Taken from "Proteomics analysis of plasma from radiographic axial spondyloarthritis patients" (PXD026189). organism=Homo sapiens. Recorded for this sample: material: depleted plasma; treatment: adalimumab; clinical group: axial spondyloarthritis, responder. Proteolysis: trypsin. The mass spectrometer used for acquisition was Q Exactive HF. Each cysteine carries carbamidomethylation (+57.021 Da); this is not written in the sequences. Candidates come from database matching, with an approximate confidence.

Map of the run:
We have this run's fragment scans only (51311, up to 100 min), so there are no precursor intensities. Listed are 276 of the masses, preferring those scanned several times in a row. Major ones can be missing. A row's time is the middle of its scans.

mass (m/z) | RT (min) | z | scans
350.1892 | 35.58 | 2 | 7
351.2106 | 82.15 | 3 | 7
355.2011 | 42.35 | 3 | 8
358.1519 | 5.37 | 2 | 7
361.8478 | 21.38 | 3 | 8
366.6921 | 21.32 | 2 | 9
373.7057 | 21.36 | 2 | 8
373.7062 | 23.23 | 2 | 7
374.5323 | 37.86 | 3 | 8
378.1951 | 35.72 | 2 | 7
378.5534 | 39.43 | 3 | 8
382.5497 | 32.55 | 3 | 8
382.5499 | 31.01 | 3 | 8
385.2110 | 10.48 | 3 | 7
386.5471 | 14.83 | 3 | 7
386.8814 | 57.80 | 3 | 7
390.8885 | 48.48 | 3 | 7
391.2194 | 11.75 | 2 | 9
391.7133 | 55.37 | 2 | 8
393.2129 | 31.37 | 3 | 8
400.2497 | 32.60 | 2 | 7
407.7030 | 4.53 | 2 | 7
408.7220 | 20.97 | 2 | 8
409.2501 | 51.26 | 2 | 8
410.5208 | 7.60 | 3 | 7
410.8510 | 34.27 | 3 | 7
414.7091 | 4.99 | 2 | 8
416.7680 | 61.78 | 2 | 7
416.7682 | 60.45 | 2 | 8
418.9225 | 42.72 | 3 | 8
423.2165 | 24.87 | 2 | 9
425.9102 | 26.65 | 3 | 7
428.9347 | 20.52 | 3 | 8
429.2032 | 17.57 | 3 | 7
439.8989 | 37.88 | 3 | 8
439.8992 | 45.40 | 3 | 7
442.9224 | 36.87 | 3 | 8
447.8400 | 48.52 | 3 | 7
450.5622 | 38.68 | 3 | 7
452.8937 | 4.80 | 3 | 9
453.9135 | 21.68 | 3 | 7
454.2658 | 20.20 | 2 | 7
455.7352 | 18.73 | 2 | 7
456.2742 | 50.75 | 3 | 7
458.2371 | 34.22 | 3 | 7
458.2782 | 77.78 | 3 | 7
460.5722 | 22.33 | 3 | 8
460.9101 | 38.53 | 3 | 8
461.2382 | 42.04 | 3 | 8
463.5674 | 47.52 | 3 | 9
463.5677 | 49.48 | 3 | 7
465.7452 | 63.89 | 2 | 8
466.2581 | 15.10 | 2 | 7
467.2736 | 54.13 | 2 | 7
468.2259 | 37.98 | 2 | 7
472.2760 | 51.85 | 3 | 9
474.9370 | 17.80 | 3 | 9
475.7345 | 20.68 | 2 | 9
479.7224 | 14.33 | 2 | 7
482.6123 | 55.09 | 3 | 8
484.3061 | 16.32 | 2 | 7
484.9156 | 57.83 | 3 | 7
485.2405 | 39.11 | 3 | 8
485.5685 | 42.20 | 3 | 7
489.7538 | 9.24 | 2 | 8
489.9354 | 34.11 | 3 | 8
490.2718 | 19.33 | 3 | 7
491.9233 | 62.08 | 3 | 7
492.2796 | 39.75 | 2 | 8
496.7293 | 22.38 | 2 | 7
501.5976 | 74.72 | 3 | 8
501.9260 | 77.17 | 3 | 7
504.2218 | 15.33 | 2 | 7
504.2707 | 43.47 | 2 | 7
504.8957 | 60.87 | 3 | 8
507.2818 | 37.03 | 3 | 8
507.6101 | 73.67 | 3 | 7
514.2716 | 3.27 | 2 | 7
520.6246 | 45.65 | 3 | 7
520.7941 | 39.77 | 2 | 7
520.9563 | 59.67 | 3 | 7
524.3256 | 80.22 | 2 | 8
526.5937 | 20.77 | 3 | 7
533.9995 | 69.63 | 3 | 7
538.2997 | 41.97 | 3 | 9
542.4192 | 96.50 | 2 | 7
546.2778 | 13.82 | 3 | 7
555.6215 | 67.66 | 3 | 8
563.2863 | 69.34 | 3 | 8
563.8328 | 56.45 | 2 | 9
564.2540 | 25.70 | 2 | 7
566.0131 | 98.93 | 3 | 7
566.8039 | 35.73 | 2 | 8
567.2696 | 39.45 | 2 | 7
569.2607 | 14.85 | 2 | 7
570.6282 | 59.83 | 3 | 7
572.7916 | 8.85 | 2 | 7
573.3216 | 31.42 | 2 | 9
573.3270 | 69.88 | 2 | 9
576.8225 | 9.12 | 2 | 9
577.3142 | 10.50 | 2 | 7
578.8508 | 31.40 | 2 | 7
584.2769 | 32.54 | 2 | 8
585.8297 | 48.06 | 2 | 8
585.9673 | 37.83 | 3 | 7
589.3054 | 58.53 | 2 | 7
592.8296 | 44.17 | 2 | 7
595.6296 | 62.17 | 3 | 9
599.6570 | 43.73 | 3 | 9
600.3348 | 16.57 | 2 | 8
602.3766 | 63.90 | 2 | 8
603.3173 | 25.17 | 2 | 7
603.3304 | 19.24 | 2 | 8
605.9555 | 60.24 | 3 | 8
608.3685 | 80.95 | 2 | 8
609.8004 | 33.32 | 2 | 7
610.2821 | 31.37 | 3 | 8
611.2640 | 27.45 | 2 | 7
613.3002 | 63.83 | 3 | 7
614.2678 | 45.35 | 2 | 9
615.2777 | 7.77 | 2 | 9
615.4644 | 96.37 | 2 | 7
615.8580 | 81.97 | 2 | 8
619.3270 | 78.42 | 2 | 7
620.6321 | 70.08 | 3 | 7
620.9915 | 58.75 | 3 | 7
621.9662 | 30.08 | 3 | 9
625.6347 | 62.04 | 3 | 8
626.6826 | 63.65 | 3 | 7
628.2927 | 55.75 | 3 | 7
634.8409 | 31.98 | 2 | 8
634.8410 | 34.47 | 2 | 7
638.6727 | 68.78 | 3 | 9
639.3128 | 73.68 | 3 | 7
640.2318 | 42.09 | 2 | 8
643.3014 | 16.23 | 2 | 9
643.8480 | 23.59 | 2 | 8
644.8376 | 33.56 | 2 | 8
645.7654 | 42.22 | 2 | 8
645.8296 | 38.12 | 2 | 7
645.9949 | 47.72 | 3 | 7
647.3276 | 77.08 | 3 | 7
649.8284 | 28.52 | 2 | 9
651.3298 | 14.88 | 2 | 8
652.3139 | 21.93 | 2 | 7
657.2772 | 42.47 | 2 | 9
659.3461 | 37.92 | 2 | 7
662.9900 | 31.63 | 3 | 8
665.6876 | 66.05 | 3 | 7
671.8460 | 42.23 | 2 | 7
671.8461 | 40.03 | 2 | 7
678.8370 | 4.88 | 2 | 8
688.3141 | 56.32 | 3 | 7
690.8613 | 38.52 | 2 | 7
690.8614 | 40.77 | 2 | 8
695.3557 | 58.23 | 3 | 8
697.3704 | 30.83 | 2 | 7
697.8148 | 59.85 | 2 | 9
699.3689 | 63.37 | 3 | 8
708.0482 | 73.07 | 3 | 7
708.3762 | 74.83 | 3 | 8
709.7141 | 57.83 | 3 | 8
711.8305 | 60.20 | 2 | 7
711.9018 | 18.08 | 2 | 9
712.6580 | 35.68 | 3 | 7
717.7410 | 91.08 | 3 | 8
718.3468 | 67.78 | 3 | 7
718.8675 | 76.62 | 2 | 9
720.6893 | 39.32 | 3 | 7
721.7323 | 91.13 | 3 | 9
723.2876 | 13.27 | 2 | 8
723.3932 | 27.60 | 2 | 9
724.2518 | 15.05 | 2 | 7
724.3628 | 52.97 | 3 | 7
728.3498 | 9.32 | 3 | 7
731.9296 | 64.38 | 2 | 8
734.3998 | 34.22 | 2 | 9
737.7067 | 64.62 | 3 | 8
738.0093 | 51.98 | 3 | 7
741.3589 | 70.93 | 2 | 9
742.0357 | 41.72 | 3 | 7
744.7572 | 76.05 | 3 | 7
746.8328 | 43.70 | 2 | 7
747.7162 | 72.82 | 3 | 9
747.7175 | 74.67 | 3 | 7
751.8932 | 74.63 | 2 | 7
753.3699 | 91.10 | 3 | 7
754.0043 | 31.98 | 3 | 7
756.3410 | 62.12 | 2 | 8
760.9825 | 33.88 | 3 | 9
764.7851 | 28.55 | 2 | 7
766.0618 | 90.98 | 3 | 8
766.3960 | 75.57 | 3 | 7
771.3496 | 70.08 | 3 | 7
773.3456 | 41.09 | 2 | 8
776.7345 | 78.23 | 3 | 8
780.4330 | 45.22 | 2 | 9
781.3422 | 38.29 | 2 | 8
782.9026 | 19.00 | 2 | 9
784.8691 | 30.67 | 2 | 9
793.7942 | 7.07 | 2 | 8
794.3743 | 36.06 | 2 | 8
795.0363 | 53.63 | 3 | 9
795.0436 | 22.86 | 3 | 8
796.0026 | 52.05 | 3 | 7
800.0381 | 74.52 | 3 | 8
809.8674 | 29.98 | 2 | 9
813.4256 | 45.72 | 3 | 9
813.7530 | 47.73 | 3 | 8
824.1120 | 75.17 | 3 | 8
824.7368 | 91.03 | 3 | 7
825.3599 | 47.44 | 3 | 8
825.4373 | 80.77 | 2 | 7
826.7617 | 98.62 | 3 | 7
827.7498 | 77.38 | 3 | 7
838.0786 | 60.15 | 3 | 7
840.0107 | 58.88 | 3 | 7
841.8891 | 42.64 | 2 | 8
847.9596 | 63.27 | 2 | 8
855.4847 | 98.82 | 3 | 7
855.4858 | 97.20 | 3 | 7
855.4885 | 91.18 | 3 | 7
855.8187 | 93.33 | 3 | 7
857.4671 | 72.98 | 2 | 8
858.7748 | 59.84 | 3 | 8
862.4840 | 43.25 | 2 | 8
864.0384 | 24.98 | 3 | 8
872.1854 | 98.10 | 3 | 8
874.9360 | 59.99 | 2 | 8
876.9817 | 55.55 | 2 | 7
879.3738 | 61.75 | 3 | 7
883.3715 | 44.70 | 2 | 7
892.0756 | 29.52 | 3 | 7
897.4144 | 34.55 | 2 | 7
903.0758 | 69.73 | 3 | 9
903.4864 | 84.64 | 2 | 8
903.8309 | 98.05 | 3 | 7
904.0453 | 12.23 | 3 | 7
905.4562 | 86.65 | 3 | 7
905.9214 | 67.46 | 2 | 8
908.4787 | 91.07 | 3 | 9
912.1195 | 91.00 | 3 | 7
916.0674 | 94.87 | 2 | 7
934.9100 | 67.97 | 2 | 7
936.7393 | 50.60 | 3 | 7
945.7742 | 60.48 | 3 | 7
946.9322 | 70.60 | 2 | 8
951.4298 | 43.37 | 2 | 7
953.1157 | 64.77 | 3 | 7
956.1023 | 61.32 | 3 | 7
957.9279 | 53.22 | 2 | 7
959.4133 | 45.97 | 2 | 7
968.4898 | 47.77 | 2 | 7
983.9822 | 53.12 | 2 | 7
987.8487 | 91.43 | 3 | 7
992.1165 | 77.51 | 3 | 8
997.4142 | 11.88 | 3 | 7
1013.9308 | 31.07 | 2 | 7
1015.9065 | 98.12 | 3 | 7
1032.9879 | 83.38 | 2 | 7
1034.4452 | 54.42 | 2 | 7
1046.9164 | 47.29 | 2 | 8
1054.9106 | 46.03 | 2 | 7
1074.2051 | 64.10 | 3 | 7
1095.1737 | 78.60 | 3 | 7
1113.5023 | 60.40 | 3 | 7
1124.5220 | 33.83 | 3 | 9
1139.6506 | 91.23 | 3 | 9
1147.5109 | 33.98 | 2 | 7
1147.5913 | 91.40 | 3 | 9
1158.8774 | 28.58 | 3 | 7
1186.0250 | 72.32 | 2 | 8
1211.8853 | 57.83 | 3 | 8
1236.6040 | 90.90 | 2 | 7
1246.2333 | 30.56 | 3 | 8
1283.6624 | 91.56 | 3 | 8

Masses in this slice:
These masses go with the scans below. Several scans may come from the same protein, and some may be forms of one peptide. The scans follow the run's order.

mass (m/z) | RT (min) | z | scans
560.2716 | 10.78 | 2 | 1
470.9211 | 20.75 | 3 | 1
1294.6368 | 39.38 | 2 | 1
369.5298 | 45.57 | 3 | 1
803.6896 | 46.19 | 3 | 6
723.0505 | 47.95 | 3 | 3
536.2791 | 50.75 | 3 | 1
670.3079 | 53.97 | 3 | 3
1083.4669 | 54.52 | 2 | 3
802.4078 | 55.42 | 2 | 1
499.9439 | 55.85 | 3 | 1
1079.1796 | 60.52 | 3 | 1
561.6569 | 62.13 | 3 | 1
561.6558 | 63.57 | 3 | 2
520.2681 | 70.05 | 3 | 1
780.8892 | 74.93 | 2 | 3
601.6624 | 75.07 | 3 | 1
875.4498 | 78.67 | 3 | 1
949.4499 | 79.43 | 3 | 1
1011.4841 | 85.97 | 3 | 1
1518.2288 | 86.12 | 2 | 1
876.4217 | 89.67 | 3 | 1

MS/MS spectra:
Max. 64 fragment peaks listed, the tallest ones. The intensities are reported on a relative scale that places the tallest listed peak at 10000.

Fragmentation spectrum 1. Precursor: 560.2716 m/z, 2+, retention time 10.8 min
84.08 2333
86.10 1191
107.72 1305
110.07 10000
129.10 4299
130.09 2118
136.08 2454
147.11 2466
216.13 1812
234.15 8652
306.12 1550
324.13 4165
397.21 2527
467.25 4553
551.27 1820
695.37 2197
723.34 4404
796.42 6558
Top candidate: GEHTGQLYSK (0.99)
Assignments: K-17 immonium 84.08, L/I immonium 86.10, H immonium 110.07, y1-18 129.10, y1-17 130.09, Y immonium 136.08, y1 147.11, y2-18 216.13, y2 234.15, b3-18 306.12, b3 324.13, y3 397.21, prec-18^2+ 551.27, y6 695.37, b7 723.34, y7 796.42

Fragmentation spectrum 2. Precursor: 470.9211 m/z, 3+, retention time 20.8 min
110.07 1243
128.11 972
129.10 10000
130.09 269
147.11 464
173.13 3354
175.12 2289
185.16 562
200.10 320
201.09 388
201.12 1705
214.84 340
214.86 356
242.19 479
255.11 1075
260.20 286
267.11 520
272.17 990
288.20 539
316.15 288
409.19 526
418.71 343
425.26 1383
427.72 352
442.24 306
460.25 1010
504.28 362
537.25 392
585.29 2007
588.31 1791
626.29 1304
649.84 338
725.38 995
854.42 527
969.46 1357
Top candidate: LKSLDEHYHIR (0.99)
Assignments: H immonium 110.07, y1 175.12, b2 242.19, y2 288.20, internal SLD 316.15, y6-18^2+ 418.71, y3 425.26, y6^2+ 427.72, y9^2+ 585.29, y5 725.38, y7 969.46

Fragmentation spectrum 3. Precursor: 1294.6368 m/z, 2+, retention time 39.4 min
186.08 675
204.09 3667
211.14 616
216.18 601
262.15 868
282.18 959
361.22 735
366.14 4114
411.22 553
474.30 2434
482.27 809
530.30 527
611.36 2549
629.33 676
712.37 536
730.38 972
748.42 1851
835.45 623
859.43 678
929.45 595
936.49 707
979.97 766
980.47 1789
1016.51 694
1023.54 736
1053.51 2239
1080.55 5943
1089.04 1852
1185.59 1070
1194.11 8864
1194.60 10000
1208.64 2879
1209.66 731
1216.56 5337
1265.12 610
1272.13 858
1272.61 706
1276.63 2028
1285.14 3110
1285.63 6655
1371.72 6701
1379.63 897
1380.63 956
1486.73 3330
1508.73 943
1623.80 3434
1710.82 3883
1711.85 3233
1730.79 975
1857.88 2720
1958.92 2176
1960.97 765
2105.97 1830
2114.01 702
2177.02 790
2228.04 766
Top candidate: AEPLAFTFSHDYKGSTSHHLVSR isolated at M+1 (0.99)
Assignments: internal PL 211.14, y2 262.15, internal PLA 282.18, y3 361.22, b4 411.22, y4 474.30, b5 482.27, internal PLAFT 530.30, y5 611.36, b6 629.33, b7-18 712.37, b7 730.38, y6 748.42, y7 835.45, b8-18 859.43, y16^2+ 929.45, y8 936.49, y17^2+ 979.97, y17^2+ iso1 980.47, y9 1023.54, y18^2+ 1053.51, y10 1080.55, y19^2+ 1089.04, y21-17^2+ 1185.59, y21^2+ 1194.11, y11 1208.64, b11 1216.56, prec-18^2+ 1285.14, prec-17^2+ 1285.63, y12 1371.72, b12 1379.63, b12 iso1 1380.63, y13 1486.73, y14 1623.80, y15 1710.82, y16 1857.88, y17 1958.92, b19 2114.01, y19 2177.02

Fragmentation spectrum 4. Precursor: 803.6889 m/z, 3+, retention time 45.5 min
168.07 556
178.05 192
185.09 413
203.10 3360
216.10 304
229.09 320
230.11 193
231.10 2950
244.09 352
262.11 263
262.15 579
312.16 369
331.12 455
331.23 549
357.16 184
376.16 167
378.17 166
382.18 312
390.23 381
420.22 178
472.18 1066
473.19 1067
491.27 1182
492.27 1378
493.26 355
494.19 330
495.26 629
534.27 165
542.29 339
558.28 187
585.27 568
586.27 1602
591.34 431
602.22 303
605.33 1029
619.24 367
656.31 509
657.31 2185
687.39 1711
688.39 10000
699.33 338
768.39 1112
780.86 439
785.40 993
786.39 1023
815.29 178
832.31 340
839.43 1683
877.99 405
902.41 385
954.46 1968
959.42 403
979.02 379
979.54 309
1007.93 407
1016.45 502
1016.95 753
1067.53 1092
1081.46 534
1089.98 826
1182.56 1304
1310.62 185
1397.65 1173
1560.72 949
Top candidate: TQ(deam)FNNNEYSQDLDAYNTKDK (0.98)
Assignments: a2 203.10, b2 231.10, internal SQD 331.12, internal FNN 376.16, b3 378.17, y3 390.23, y7^2+ 420.22, internal NEYS 494.19, y9^2+ 534.27, y5 605.33, y12^2+ 699.33, y6 768.39, y13^2+ 780.86, b7-17 832.31, y7 839.43, y15^2+ 902.41, y8 954.46, y16^2+ 959.42, y17-17^2+ 1007.93, y17^2+ 1016.45, y17^2+ iso1 1016.95, y9 1067.53, y18-17^2+ 1081.46, y18^2+ 1089.98, y10 1182.56, y11 1310.62, y12 1397.65, y13 1560.72

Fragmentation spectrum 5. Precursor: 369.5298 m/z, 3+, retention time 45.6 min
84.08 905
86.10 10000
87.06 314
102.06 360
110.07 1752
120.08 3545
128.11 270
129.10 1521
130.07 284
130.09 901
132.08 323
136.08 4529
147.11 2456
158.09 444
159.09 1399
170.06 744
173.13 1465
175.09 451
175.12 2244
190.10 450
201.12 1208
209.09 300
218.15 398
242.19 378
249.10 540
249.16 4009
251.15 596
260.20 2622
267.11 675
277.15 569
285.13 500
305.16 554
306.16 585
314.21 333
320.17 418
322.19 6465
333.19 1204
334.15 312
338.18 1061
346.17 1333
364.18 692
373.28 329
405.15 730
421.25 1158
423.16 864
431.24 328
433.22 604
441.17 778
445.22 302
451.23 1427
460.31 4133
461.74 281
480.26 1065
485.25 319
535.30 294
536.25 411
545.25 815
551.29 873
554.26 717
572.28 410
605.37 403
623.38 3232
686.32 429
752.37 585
Top candidate: SLHFSNVFR (0.99)
Assignments: L/I immonium 86.10, N immonium 87.06, H immonium 110.07, F immonium 120.08, y1-17 158.09, a2 173.13, y1 175.12, b2 201.12, internal LH 251.15, internal HF 285.13, y2-17 305.16, b3-18 320.17, y2 322.19, b3 338.18, y3 421.25, y7-17^2+ 445.22, b4 485.25, y4 535.30, b5 572.28, b6 686.32, y6-17 752.37

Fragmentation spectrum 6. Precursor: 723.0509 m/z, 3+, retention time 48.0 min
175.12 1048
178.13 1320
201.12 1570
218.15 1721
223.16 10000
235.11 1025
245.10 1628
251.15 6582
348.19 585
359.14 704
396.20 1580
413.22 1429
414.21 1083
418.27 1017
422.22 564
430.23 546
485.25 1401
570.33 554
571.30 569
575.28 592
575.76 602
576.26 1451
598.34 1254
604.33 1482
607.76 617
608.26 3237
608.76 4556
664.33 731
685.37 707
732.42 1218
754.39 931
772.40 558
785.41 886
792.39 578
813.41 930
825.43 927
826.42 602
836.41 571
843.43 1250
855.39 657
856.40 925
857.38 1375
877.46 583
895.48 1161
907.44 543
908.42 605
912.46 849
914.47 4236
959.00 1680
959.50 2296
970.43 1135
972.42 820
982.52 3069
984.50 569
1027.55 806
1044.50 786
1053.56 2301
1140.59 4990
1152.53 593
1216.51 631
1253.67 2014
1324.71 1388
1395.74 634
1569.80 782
Top candidate: HIYAISSAALSASYKADTVAK (0.99)
Assignments: y2-17 201.12, y2 218.15, a2 223.16, internal YA 235.11, b2 251.15, internal IYA 348.19, b3-18 396.20, b8-18^2+ 413.22, b3 414.21, y4 418.27, b8^2+ 422.22, b4 485.25, b5 598.34, y6 604.33, b6 685.37, y7 732.42, b7-18 754.39, b7 772.40, y16^2+ 785.41, b8-18 825.43, b8 843.43, y18^2+ 877.46, y8 895.48, b9 914.47, y19^2+ 959.00, y19^2+ iso1 959.50, y9 982.52, b10 1027.55, y10 1053.56, y11 1140.59, y12 1253.67, y13 1324.71, y14 1395.74, y16 1569.80

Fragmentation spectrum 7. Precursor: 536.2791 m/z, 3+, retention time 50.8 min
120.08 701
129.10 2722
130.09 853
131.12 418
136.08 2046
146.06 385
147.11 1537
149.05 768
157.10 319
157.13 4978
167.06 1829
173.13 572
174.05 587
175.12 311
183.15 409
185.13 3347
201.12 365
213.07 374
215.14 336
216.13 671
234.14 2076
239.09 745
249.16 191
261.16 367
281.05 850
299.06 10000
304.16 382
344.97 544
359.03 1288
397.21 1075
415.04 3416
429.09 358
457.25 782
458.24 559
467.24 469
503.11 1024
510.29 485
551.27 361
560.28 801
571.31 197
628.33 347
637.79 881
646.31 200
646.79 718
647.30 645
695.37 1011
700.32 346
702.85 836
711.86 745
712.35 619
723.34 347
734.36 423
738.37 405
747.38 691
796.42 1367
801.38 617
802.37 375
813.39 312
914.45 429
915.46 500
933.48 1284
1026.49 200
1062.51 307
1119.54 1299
Compared with scan 1, the neutral mass is about 487.29 Da heavier. The peaks in common include that scan's y1, y2, y3, y6 and y7.
Top candidate: LALW(kyn)GEHTGQLYSK (0.90)
Assignments: y1-18 129.10, y1-17 130.09, Y immonium 136.08, y1 147.11, a2 157.13, b2 185.13, y2-18 216.13, y2 234.14, internal LW(kyn) 304.16, y3 397.21, y8-18^2+ 458.24, y8^2+ 467.24, y4 510.29, y10-18^2+ 551.27, y10^2+ 560.28, y11-18^2+ 646.31, y11-17^2+ 646.79, y6 695.37, y12-18^2+ 702.85, y12^2+ 711.86, y13-18^2+ 738.37, y13^2+ 747.38, y7 796.42, y8-18 915.46, y8 933.48, y9 1062.51, y10 1119.54

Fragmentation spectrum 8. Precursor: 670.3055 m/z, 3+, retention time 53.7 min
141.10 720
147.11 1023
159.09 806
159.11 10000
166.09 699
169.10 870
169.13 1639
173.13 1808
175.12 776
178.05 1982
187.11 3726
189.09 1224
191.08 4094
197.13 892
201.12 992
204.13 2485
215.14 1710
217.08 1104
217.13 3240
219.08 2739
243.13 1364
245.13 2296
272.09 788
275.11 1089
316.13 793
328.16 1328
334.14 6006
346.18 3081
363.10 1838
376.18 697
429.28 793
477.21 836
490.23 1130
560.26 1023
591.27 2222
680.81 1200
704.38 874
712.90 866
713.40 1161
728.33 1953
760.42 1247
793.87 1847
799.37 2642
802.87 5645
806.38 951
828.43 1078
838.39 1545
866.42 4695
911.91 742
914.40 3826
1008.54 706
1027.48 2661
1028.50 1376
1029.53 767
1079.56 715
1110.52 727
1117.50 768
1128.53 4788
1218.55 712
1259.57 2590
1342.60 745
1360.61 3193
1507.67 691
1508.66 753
Top candidate: SVM(ox)APFTMTIDAHTNGN(deam)GK (0.90); or SVM(ox)APFTMTIDAHTN(deam)GNGK (0.05)
The peaks do not settle the modification site.
Assignments under the best match: y1 147.11, a2 159.11, b2-18 169.10, b2 187.11, internal M(ox)A-28 191.08, internal TI-18 197.13, y2 204.13, internal TI 215.14, internal PF-28 217.13, internal M(ox)A 219.08, internal PF 245.13, b3-18 316.13, internal PFT-18 328.16, b3 334.14, internal PFT 346.18, y4 376.18, internal PFTM 477.21, y5 490.23, y6 591.27, y13^2+ 680.81, y7 728.33, y15-18^2+ 793.87, y8 799.37, y15^2+ 802.87, y16^2+ 838.39, y17^2+ 911.91, y9 914.40, y10 1027.48, y11-18 1110.52, y11 1128.53, y12 1259.57, y13-18 1342.60, y13 1360.61, y14 1507.67, y14 iso1 1508.66

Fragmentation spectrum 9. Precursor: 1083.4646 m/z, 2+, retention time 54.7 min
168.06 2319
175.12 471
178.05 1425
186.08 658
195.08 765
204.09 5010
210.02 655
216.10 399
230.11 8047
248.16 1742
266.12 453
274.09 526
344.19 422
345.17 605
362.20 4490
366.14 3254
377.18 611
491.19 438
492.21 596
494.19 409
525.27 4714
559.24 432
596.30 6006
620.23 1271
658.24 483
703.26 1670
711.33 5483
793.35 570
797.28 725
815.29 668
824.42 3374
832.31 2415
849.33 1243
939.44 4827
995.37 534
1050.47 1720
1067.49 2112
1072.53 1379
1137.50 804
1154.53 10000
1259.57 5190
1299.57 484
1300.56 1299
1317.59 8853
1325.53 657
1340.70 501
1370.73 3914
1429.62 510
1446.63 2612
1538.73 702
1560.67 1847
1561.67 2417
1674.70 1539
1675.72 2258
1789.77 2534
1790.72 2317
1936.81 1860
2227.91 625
Relative to scan 4, the neutral mass is about 243.13 Da lighter. Moved by the same mass: that scan's y5 to 362.20 (y3 here), y6 to 525.27 (y4 here), y7 to 596.30 (y5 here), y8 to 711.33 (y6 here), y9 to 824.42 (y7 here).
Top candidate: TQFN(deam)NNEYSQDLDAYNTK (0.85); or TQFNN(deam)NEYSQDLDAYNTK (0.10)
The peaks do not settle the modification site.
Assignments under the best match: internal SQ 216.10, b2 230.11, y2 248.16, y3-18 344.19, y3-17 345.17, y3 362.20, b3 377.18, b4 492.21, internal NEYS 494.19, y4 525.27, y5 596.30, b6-17 703.26, y6 711.33, y7 824.42, b7-17 832.31, b7 849.33, y8 939.44, b8-17 995.37, y9-17 1050.47, y9 1067.49, y10-17 1137.50, y10 1154.53, y11-18 1299.57, y11-17 1300.56, y11 1317.59, y12-17 1429.62, y12 1446.63, y13 1560.67, y13 iso1 1561.67, y14 1674.70, y15 1789.77, y16 1936.81

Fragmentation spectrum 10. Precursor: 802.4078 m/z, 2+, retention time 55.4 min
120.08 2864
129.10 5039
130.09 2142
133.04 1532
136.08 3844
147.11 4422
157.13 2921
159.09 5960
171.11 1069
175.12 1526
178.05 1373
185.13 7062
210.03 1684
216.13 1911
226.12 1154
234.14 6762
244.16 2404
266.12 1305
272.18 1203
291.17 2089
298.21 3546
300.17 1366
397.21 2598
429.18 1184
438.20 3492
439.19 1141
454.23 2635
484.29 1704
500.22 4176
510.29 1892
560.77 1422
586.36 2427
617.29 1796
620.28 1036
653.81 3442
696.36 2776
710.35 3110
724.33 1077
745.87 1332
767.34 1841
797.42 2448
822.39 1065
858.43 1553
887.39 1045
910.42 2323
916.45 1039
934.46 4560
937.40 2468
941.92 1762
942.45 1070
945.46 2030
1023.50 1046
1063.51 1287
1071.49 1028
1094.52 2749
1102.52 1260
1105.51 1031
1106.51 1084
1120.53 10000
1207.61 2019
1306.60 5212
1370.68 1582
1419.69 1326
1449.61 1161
Compared with scan 7, this peptide measures about 3.01 Da lighter. The peaks in common include that scan's b2, y1, y2, y3 and y4. Shifted by that mass, divided by the ion's charge: scan 7's y12^2+ to 710.35, y13^2+ to 745.87.
Top candidate: LALWGEHTGQ(deam)LYSK (0.98)
Assignments: y1-18 129.10, y1-17 130.09, Y immonium 136.08, y1 147.11, a2 157.13, W immonium 159.09, b2 185.13, y2-18 216.13, y2 234.14, internal LW-28 272.18, b3 298.21, internal LW 300.17, y3 397.21, b4 484.29, y4 510.29, y10^2+ 560.77, y11^2+ 653.81, y6 696.36, y12^2+ 710.35, y13^2+ 745.87, y8-18 916.45, y8 934.46, y9 1063.51, b10 1094.52, y10-18 1102.52, y10 1120.53, b11 1207.61, y11 1306.60, b12 1370.68, y12 1419.69

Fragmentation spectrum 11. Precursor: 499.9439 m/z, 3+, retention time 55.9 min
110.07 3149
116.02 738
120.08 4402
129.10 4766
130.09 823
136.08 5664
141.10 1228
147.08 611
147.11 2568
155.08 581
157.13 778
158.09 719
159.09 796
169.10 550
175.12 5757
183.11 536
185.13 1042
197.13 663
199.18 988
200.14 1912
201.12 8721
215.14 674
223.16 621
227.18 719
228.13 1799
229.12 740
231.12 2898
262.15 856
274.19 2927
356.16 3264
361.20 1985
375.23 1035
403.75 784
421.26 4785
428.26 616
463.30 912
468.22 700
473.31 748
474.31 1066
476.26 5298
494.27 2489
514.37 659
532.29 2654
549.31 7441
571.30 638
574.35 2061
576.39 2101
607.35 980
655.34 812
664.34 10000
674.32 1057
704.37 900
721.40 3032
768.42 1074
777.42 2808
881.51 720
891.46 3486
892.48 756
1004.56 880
Top candidate: N(deam)LKHINIDQFVR (0.98)
Assignments: H immonium 110.07, F immonium 120.08, y1-17 158.09, y1 175.12, internal IN-28 200.14, a2 201.12, internal IN 228.13, b2 229.12, y2 274.19, b6^2+ 361.20, y3 421.26, b4-18 476.26, b4 494.27, y4-17 532.29, y4 549.31, y9^2+ 571.30, b5 607.35, y5 664.34, b6-17 704.37, b6 721.40, y6 777.42, y7 891.46, y8 1004.56

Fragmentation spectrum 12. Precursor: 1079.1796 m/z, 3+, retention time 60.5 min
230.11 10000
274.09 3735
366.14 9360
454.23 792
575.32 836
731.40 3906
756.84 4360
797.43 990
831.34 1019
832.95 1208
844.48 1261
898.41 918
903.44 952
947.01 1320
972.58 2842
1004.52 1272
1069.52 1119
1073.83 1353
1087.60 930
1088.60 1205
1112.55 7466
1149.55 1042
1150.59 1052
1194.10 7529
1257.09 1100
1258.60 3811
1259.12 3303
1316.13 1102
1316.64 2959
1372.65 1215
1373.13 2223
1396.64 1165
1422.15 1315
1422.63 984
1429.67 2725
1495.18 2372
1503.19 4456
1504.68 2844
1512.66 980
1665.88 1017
Top candidate: TQFNNNEYSQ(deam)DLDAYNTKDKIGVELTGR isolated at M+1 (0.90)
Assignments: b2 230.11, y5 575.32, y7 731.40, y14^2+ 797.43, b7-17 831.34, y15^2+ 832.95, y8 844.48, y17^2+ 947.01, y9 972.58, y18^2+ 1004.52, y10 1087.60, y10 iso1 1088.60, y20^2+ 1112.55, y21^2+ 1194.10, y22^2+ 1258.60, y24^2+ 1372.65, y25^2+ 1429.67, y26^2+ 1503.19

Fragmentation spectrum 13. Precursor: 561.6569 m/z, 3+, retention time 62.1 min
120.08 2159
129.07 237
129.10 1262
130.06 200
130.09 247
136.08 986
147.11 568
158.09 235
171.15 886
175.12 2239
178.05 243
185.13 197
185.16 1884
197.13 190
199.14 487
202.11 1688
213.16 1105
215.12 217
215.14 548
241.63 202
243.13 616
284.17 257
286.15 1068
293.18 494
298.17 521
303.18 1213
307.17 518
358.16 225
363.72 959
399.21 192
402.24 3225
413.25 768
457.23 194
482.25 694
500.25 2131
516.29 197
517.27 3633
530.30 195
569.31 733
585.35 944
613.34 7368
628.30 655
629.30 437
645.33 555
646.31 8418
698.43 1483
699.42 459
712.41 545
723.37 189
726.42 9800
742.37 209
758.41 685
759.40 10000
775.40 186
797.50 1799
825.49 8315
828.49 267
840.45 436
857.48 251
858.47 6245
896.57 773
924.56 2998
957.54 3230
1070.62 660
Top candidate: NRQTIIVVLEN(deam)VQR (0.99)
Assignments: y1-17 158.09, internal VV-28 171.15, y1 175.12, internal IV-28 185.16, internal TI-18 197.13, internal VV 199.14, internal IV 213.16, internal TI 215.14, b4-18^2+ 241.63, internal LE 243.13, y2-17 286.15, b5-18^2+ 298.17, y2 303.18, b5^2+ 307.17, internal LEN(deam) 358.16, b6^2+ 363.72, b3 399.21, y3 402.24, b7^2+ 413.25, internal VLEN(deam) 457.23, b4-18 482.25, b4 500.25, y4 517.27, a5 585.35, b5 613.34, y5-18 628.30, y5 646.31, a6 698.43, b6 726.42, y6-17 742.37, y6 759.40, a7 797.50, b7 825.49, y7 858.47, a8 896.57, b8 924.56, y8 957.54, y9 1070.62

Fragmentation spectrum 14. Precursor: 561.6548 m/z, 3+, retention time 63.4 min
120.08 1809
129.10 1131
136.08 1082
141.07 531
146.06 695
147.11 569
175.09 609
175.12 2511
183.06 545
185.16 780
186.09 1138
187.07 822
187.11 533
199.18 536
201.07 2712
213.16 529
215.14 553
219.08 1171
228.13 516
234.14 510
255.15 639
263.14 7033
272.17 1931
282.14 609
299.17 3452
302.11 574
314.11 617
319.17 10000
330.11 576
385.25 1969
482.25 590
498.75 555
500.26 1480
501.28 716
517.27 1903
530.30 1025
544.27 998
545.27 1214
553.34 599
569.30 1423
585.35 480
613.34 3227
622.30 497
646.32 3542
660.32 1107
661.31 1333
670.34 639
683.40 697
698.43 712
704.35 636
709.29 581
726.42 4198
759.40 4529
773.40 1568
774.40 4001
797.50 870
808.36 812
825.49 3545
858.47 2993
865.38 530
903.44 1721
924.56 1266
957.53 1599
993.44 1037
The same precursor as scan 13. A modification may sit on another residue here, which would move the fragments between the two sites. Recurring here: that scan's b7, b8, y1, y4, y5, y6, y7 and y8.
Top candidate: NRQTIIVVLENVQ(deam)R (0.60); or NRQTIIVVLEN(deam)VQR (0.35)
The peaks do not settle the modification site.
Assignments under the best match: y1 175.12, b4 500.26, y4 517.27, a5 585.35, b5 613.34, y5 646.32, a6 698.43, b6 726.42, y6 759.40, a7 797.50, b7 825.49, y7 858.47, b8 924.56, y8 957.53

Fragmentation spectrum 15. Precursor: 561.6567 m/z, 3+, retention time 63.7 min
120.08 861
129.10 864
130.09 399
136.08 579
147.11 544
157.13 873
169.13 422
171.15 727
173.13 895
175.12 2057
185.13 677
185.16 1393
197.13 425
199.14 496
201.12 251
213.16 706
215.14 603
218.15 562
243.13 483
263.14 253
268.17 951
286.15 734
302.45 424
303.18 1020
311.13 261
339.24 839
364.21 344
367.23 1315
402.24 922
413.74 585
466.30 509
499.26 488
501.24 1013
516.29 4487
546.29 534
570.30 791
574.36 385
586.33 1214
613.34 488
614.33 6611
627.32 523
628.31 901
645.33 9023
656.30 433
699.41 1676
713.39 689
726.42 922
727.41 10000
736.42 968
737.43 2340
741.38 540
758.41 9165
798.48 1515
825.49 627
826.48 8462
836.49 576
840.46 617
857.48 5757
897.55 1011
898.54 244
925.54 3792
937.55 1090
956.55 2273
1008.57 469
Same precursor as scan 13, but 2 min later. A modification may sit on another residue here, which would move the fragments between the two sites. The peaks in common include scan 13's y1, y2 and y3.
Top candidate: N(deam)RQTIIVVLENVQR (0.55); or NRQ(deam)TIIVVLENVQR (0.45)
The peaks do not settle the modification site.
Assignments under the best match: internal VV-28 171.15, y1 175.12, internal IV-28 185.16, internal TI-18 197.13, internal VV 199.14, internal IV 213.16, internal TI 215.14, internal LE 243.13, y2-17 286.15, y2 303.18, b6^2+ 364.21, y3 402.24, b7^2+ 413.74, y4-17 499.26, b4 501.24, y4 516.29, a5 586.33, b5 614.33, y5-18 627.32, y5-17 628.31, y5 645.33, a6 699.41, b6 727.41, y6-17 741.38, y6 758.41, a7 798.48, b7 826.48, y7-17 840.46, y7 857.48, a8 897.55, b8 925.54, y8 956.55

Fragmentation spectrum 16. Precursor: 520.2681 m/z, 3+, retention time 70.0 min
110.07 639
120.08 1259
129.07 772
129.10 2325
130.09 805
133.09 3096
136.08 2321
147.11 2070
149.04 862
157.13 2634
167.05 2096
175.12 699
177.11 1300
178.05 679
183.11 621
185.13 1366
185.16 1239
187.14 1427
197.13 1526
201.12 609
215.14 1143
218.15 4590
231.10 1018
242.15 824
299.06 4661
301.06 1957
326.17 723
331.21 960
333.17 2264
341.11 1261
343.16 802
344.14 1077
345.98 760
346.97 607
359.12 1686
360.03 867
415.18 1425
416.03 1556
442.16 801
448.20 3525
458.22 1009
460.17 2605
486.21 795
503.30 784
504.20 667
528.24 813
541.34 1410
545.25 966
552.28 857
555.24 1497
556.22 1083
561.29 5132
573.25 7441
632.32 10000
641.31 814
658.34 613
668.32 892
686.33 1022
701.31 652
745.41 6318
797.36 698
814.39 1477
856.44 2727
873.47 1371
Top candidate: ITENDIQIALDDAK (0.99)
Assignments: y1-18 129.10, y1-17 130.09, y1 147.11, internal IA-28 157.13, internal IA 185.13, a2 187.14, b2-18 197.13, y2-17 201.12, b2 215.14, y2 218.15, internal TE 231.10, internal IQ 242.15, b3-18 326.17, y3 333.17, internal END-18 341.11, internal NDI 343.16, internal END 359.12, internal ALDD 415.18, y4 448.20, b4 458.22, internal TEND 460.17, a5 545.25, b5-18 555.24, b5-17 556.22, y5 561.29, b5 573.25, y6 632.32, a6 658.34, b6-18 668.32, b6 686.33, y7 745.41, b7-17 797.36, b7 814.39, y8-17 856.44, y8 873.47

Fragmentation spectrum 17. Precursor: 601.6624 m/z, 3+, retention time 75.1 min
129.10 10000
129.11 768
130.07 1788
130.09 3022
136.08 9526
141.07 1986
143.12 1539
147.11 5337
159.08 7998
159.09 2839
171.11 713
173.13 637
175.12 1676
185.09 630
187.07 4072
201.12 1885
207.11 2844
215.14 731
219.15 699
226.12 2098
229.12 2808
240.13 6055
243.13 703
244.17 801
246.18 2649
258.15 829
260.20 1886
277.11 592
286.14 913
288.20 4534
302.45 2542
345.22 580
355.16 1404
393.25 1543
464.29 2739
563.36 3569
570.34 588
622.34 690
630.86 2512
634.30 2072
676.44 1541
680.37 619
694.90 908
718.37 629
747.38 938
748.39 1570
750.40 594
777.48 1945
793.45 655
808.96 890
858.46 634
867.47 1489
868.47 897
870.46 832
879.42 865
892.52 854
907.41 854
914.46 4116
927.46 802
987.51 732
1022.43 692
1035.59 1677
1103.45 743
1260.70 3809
Top candidate: DAVEKPQE(-h2o)FTIVAFVK (0.85)
Assignments: y1-18 129.10, y1-17 130.09, y1 147.11, a2 159.08, b2 187.07, y2 246.18, a3 258.15, b3 286.14, y3 393.25, y4 464.29, y5 563.36, y11-17^2+ 622.34, y11^2+ 630.86, y6 676.44, y12^2+ 694.90, y7 777.48, y14^2+ 808.96, b8 879.42, y9 1035.59, y11 1260.70

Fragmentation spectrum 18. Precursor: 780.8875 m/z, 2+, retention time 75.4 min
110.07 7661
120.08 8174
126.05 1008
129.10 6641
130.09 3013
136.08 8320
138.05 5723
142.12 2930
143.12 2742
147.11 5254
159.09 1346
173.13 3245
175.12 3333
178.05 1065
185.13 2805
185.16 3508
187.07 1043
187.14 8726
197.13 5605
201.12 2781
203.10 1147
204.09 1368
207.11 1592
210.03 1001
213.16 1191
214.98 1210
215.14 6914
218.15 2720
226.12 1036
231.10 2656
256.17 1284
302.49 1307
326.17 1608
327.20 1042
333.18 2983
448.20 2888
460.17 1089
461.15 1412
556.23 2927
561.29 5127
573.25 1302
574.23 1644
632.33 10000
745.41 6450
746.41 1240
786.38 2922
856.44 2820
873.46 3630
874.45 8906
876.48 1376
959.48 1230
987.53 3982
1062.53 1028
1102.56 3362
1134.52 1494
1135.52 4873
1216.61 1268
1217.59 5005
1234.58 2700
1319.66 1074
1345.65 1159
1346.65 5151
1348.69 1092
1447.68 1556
Compared with scan 16, this peptide measures about 1.98 Da heavier. Recurring here: scan 16's b2, y1, y2, y3, y4, y5, y6 and y7.
Top candidate: ITEN(deam)DIQ(deam)IALDDAK (0.98)
Assignments: y1-18 129.10, y1-17 130.09, y1 147.11, internal IA 185.13, internal DA 187.07, a2 187.14, b2-18 197.13, y2-17 201.12, internal TE-28 203.10, b2 215.14, y2 218.15, internal TE 231.10, b3-18 326.17, y3 333.18, y4 448.20, internal TEN(deam)D 461.15, b5-18 556.23, y5 561.29, b5 574.23, y6 632.33, y7 745.41, y8-18 856.44, y8 874.45, y9 987.53, y10 1102.56, y11 1217.59, y12 1346.65, y13 1447.68

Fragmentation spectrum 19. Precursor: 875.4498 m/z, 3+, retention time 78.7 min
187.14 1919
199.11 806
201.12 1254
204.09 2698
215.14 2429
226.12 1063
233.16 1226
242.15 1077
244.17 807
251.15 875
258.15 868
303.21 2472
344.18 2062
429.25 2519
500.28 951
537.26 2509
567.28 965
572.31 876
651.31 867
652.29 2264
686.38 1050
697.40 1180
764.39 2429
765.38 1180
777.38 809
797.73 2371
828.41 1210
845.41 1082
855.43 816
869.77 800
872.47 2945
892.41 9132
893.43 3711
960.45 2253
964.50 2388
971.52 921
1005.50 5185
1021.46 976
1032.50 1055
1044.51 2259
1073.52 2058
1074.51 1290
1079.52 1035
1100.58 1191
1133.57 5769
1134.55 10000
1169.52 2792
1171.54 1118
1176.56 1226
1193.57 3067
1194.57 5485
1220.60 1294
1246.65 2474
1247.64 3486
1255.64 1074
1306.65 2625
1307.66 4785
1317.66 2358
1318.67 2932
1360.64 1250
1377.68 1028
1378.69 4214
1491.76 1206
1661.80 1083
Top candidate: YRITENDIQIALDDAKIN(deam)FNEK (0.75)
Assignments: internal IT-28 187.14, internal IT 215.14, internal IQ 242.15, y2-18 258.15, internal ITE 344.18, internal RITE 500.28, y4 537.26, b9^2+ 567.28, y5 652.29, b13-18^2+ 764.39, y6 765.38, b6 777.38, prec-17^3+ 869.77, b7 892.41, y8 964.50, b8 1005.50, y9 1079.52, b9 1133.57, y10-18 1176.56, y10 1194.57, b10 1246.65, y11 1307.66, b11 1317.66, y12 1378.69, y13 1491.76

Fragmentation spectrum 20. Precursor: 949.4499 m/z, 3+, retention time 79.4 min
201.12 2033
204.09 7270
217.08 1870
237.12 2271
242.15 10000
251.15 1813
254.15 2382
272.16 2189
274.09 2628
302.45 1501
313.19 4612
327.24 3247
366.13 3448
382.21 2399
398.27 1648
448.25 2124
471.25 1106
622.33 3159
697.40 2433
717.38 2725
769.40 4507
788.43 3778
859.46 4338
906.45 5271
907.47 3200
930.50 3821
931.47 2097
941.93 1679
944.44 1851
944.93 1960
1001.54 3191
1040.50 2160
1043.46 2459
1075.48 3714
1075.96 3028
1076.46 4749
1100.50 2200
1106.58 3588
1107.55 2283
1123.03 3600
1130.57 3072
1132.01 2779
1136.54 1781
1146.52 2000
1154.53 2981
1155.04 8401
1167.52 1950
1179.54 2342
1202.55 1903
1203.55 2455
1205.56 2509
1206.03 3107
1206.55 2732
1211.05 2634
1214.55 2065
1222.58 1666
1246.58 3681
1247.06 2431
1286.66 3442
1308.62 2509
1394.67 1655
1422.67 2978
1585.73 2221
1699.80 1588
Top candidate: IAGLASAIDM(ox)STNYNSDSLHFSNVFR (0.99)
Assignments: b3 242.15, internal LAS-18 254.15, internal LAS 272.16, internal AGLA 313.19, y5 622.33, y6 769.40, y7 906.45, y16^2+ 944.44, y8-18 1001.54, y18-64^2+ 1043.46, y18^2+ 1075.48, y9 1106.58, y19^2+ 1132.01, y20^2+ 1167.52, y21-17^2+ 1202.55, y21^2+ 1211.05, y22^2+ 1246.58, y11 1308.62, y12 1422.67, y13 1585.73, y14 1699.80

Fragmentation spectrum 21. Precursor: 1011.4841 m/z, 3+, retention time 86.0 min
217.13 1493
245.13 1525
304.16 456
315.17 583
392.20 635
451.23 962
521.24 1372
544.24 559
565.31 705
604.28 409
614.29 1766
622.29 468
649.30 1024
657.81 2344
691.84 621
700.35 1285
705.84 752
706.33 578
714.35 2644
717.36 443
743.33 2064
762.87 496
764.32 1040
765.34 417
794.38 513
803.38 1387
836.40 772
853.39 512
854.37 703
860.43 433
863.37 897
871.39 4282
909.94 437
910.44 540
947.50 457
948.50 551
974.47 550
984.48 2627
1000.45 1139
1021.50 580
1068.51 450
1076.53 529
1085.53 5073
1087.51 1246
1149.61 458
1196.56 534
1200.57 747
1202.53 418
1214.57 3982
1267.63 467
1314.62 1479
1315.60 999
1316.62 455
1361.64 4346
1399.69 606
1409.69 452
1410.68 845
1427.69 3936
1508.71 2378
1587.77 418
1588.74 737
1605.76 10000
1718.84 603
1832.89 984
Top candidate: YDKNQDVHSINLPFFETLQEYFER (0.99)
Assignments: internal PF-28 217.13, internal PF 245.13, y2 304.16, internal SIN 315.17, internal PFF 392.20, y3 451.23, b4 521.24, b9^2+ 544.24, y4 614.29, internal PFFET 622.29, b5 649.30, b11^2+ 657.81, b12-17^2+ 705.84, b12^2+ 714.35, y5 743.33, b13^2+ 762.87, b6 764.32, y12-18^2+ 794.38, y12^2+ 803.38, b14^2+ 836.40, y6-18 853.39, y6-17 854.37, y6 871.39, b15^2+ 909.94, b15^2+ iso1 910.44, b16^2+ 974.47, y7 984.48, b8 1000.45, y8-17 1068.51, y17-18^2+ 1076.53, y8 1085.53, y9-18 1196.56, b10 1200.57, y9 1214.57, b11 1314.62, y10 1361.64, a12 1399.69, b12-18 1409.69, b12 1427.69, y11 1508.71, y12-17 1588.74, y12 1605.76, y13 1718.84, y14 1832.89

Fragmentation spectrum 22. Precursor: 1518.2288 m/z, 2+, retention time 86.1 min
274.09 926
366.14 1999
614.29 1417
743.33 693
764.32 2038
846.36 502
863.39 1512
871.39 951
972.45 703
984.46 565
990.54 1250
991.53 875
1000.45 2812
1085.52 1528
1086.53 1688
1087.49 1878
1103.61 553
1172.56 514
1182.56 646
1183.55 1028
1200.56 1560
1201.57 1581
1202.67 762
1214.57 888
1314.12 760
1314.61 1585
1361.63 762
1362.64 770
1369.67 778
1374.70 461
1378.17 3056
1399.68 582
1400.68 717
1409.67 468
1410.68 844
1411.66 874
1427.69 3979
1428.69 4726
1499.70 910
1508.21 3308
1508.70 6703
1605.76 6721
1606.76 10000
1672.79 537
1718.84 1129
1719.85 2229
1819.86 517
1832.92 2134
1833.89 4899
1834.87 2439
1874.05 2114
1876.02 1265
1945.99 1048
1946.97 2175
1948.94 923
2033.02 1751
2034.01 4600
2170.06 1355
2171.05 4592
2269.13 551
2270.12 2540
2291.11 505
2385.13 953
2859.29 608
Top candidate: YDKNQDVHSIN(deam)LPFFETLQEYFER isolated at M+2 (0.90)
Assignments: y4 614.29, y5 743.33, b6 764.32, b7-17 846.36, b7 863.39, y6 871.39, b8 1000.45, y8 1085.52, y8 iso1 1086.53, b9 1087.49, a10 1172.56, b10-18 1182.56, b10-17 1183.55, b10 1200.56, b20-18^2+ 1201.57, y9 1214.57, y21^2+ 1314.12, y21^2+ iso1 1314.61, y10 1361.63, y10 iso1 1362.64, y22-17^2+ 1369.67, y22^2+ 1378.17, a12 1400.68, b12-18 1410.68, b12-17 1411.66, b12 1428.69, prec-18^2+ 1508.21, y11 1508.70, y12 1605.76, y12 iso1 1606.76, b14 1672.79, y13 1718.84, y13 iso1 1719.85, b15 1819.86, y14 1833.89, y15 1946.97, y16 2034.01, y17 2171.05, y18 2270.12, b19 2291.11, y19 2385.13, b23 2859.29

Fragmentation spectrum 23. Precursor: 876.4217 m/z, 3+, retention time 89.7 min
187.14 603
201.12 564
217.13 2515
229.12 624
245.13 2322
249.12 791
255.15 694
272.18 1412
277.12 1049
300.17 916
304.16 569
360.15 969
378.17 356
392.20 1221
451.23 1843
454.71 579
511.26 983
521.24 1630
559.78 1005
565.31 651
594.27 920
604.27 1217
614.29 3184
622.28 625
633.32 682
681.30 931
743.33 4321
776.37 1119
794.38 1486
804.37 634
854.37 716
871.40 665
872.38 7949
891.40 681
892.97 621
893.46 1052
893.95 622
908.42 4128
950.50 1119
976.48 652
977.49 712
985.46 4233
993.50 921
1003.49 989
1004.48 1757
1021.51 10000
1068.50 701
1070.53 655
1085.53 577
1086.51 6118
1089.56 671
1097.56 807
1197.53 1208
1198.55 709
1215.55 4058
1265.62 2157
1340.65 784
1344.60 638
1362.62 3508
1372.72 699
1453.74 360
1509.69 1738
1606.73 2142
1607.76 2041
Compared with scan 21, the neutral mass is about 405.19 Da lighter. Shared peaks include that scan's y2, y3, y4 and y5.
Top candidate: NQDVHSINLPFFETLQ(deam)EYFER (0.99)
Assignments: internal SI 201.12, internal PF-28 217.13, internal PF 245.13, internal FE-28 249.12, internal FE 277.12, y2 304.16, internal FET-18 360.15, internal FET 378.17, internal PFF 392.20, y3 451.23, b8^2+ 454.71, b9^2+ 511.26, internal PFFE 521.24, b10^2+ 559.78, b5 594.27, y4 614.29, internal PFFET 622.28, b11^2+ 633.32, b6 681.30, y5 743.33, b7-18 776.37, b7 794.38, y6-18 854.37, y6 872.38, b8 908.42, y7 985.46, b9-18 1003.49, b9-17 1004.48, b9 1021.51, y8-18 1068.50, y8 1086.51, y9-18 1197.53, y9 1215.55, b11 1265.62, y10-18 1344.60, y10 1362.62, y11 1509.69, y12 1606.73

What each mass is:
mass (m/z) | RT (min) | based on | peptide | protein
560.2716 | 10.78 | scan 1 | GEHTGQLYSK | APOB
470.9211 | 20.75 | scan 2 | LKSLDEHYHIR | APOB
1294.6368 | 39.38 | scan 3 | AEPLAFTFSHDYKGSTSHHLVSR isolated at M+1 | APOB
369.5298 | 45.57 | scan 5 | SLHFSNVFR | APOB
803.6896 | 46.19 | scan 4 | TQ(deam)FNNNEYSQDLDAYNTKDK | APOB
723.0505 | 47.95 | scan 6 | HIYAISSAALSASYKADTVAK | APOB
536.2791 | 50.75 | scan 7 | LALW(kyn)GEHTGQLYSK | APOB
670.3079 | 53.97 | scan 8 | SVM(ox)APFTMTIDAHTNGN(deam)GK (site uncertain) | APOB
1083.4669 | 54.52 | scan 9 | TQFN(deam)NNEYSQDLDAYNTK (site uncertain) | APOB
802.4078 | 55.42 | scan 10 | LALWGEHTGQ(deam)LYSK | APOB
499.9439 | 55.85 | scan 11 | N(deam)LKHINIDQFVR | APOB
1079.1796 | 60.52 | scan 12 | TQFNNNEYSQ(deam)DLDAYNTKDKIGVELTGR isolated at M+1 | APOB
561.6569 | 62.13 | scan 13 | NRQTIIVVLEN(deam)VQR | APOB
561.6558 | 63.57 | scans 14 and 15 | NRQTIIVVLENVQ(deam)R (site uncertain) | APOB
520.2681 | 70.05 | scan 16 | ITENDIQIALDDAK | APOB
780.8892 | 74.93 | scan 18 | ITEN(deam)DIQ(deam)IALDDAK | APOB
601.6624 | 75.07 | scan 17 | DAVEKPQE(-h2o)FTIVAFVK | APOB
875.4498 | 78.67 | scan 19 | YRITENDIQIALDDAKIN(deam)FNEK (uncertain) | APOB, if the peptide is right
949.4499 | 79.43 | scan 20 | IAGLASAIDM(ox)STNYNSDSLHFSNVFR | APOB
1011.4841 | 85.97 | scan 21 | YDKNQDVHSINLPFFETLQEYFER | APOB
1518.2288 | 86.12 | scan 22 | YDKNQDVHSIN(deam)LPFFETLQEYFER isolated at M+2 | APOB
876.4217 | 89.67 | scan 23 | NQDVHSINLPFFETLQ(deam)EYFER | APOB

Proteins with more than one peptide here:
- Scans 1, 2, 3, 4, 5, 6, 7, 8, 9, 10, 11, 12, 13, 14, 15, 16, 17, 18, 20, 21, 22 and 23: 17 peptides of Apolipoprotein B-100 (APOB, P04114). These scans cover residues 1838-1858, 1872-1930, 1935-1957, 1985-2012, 2044-2109, 2151-2164 and 2209-2219 of its 4563 residues. Scan 19 may belong here too.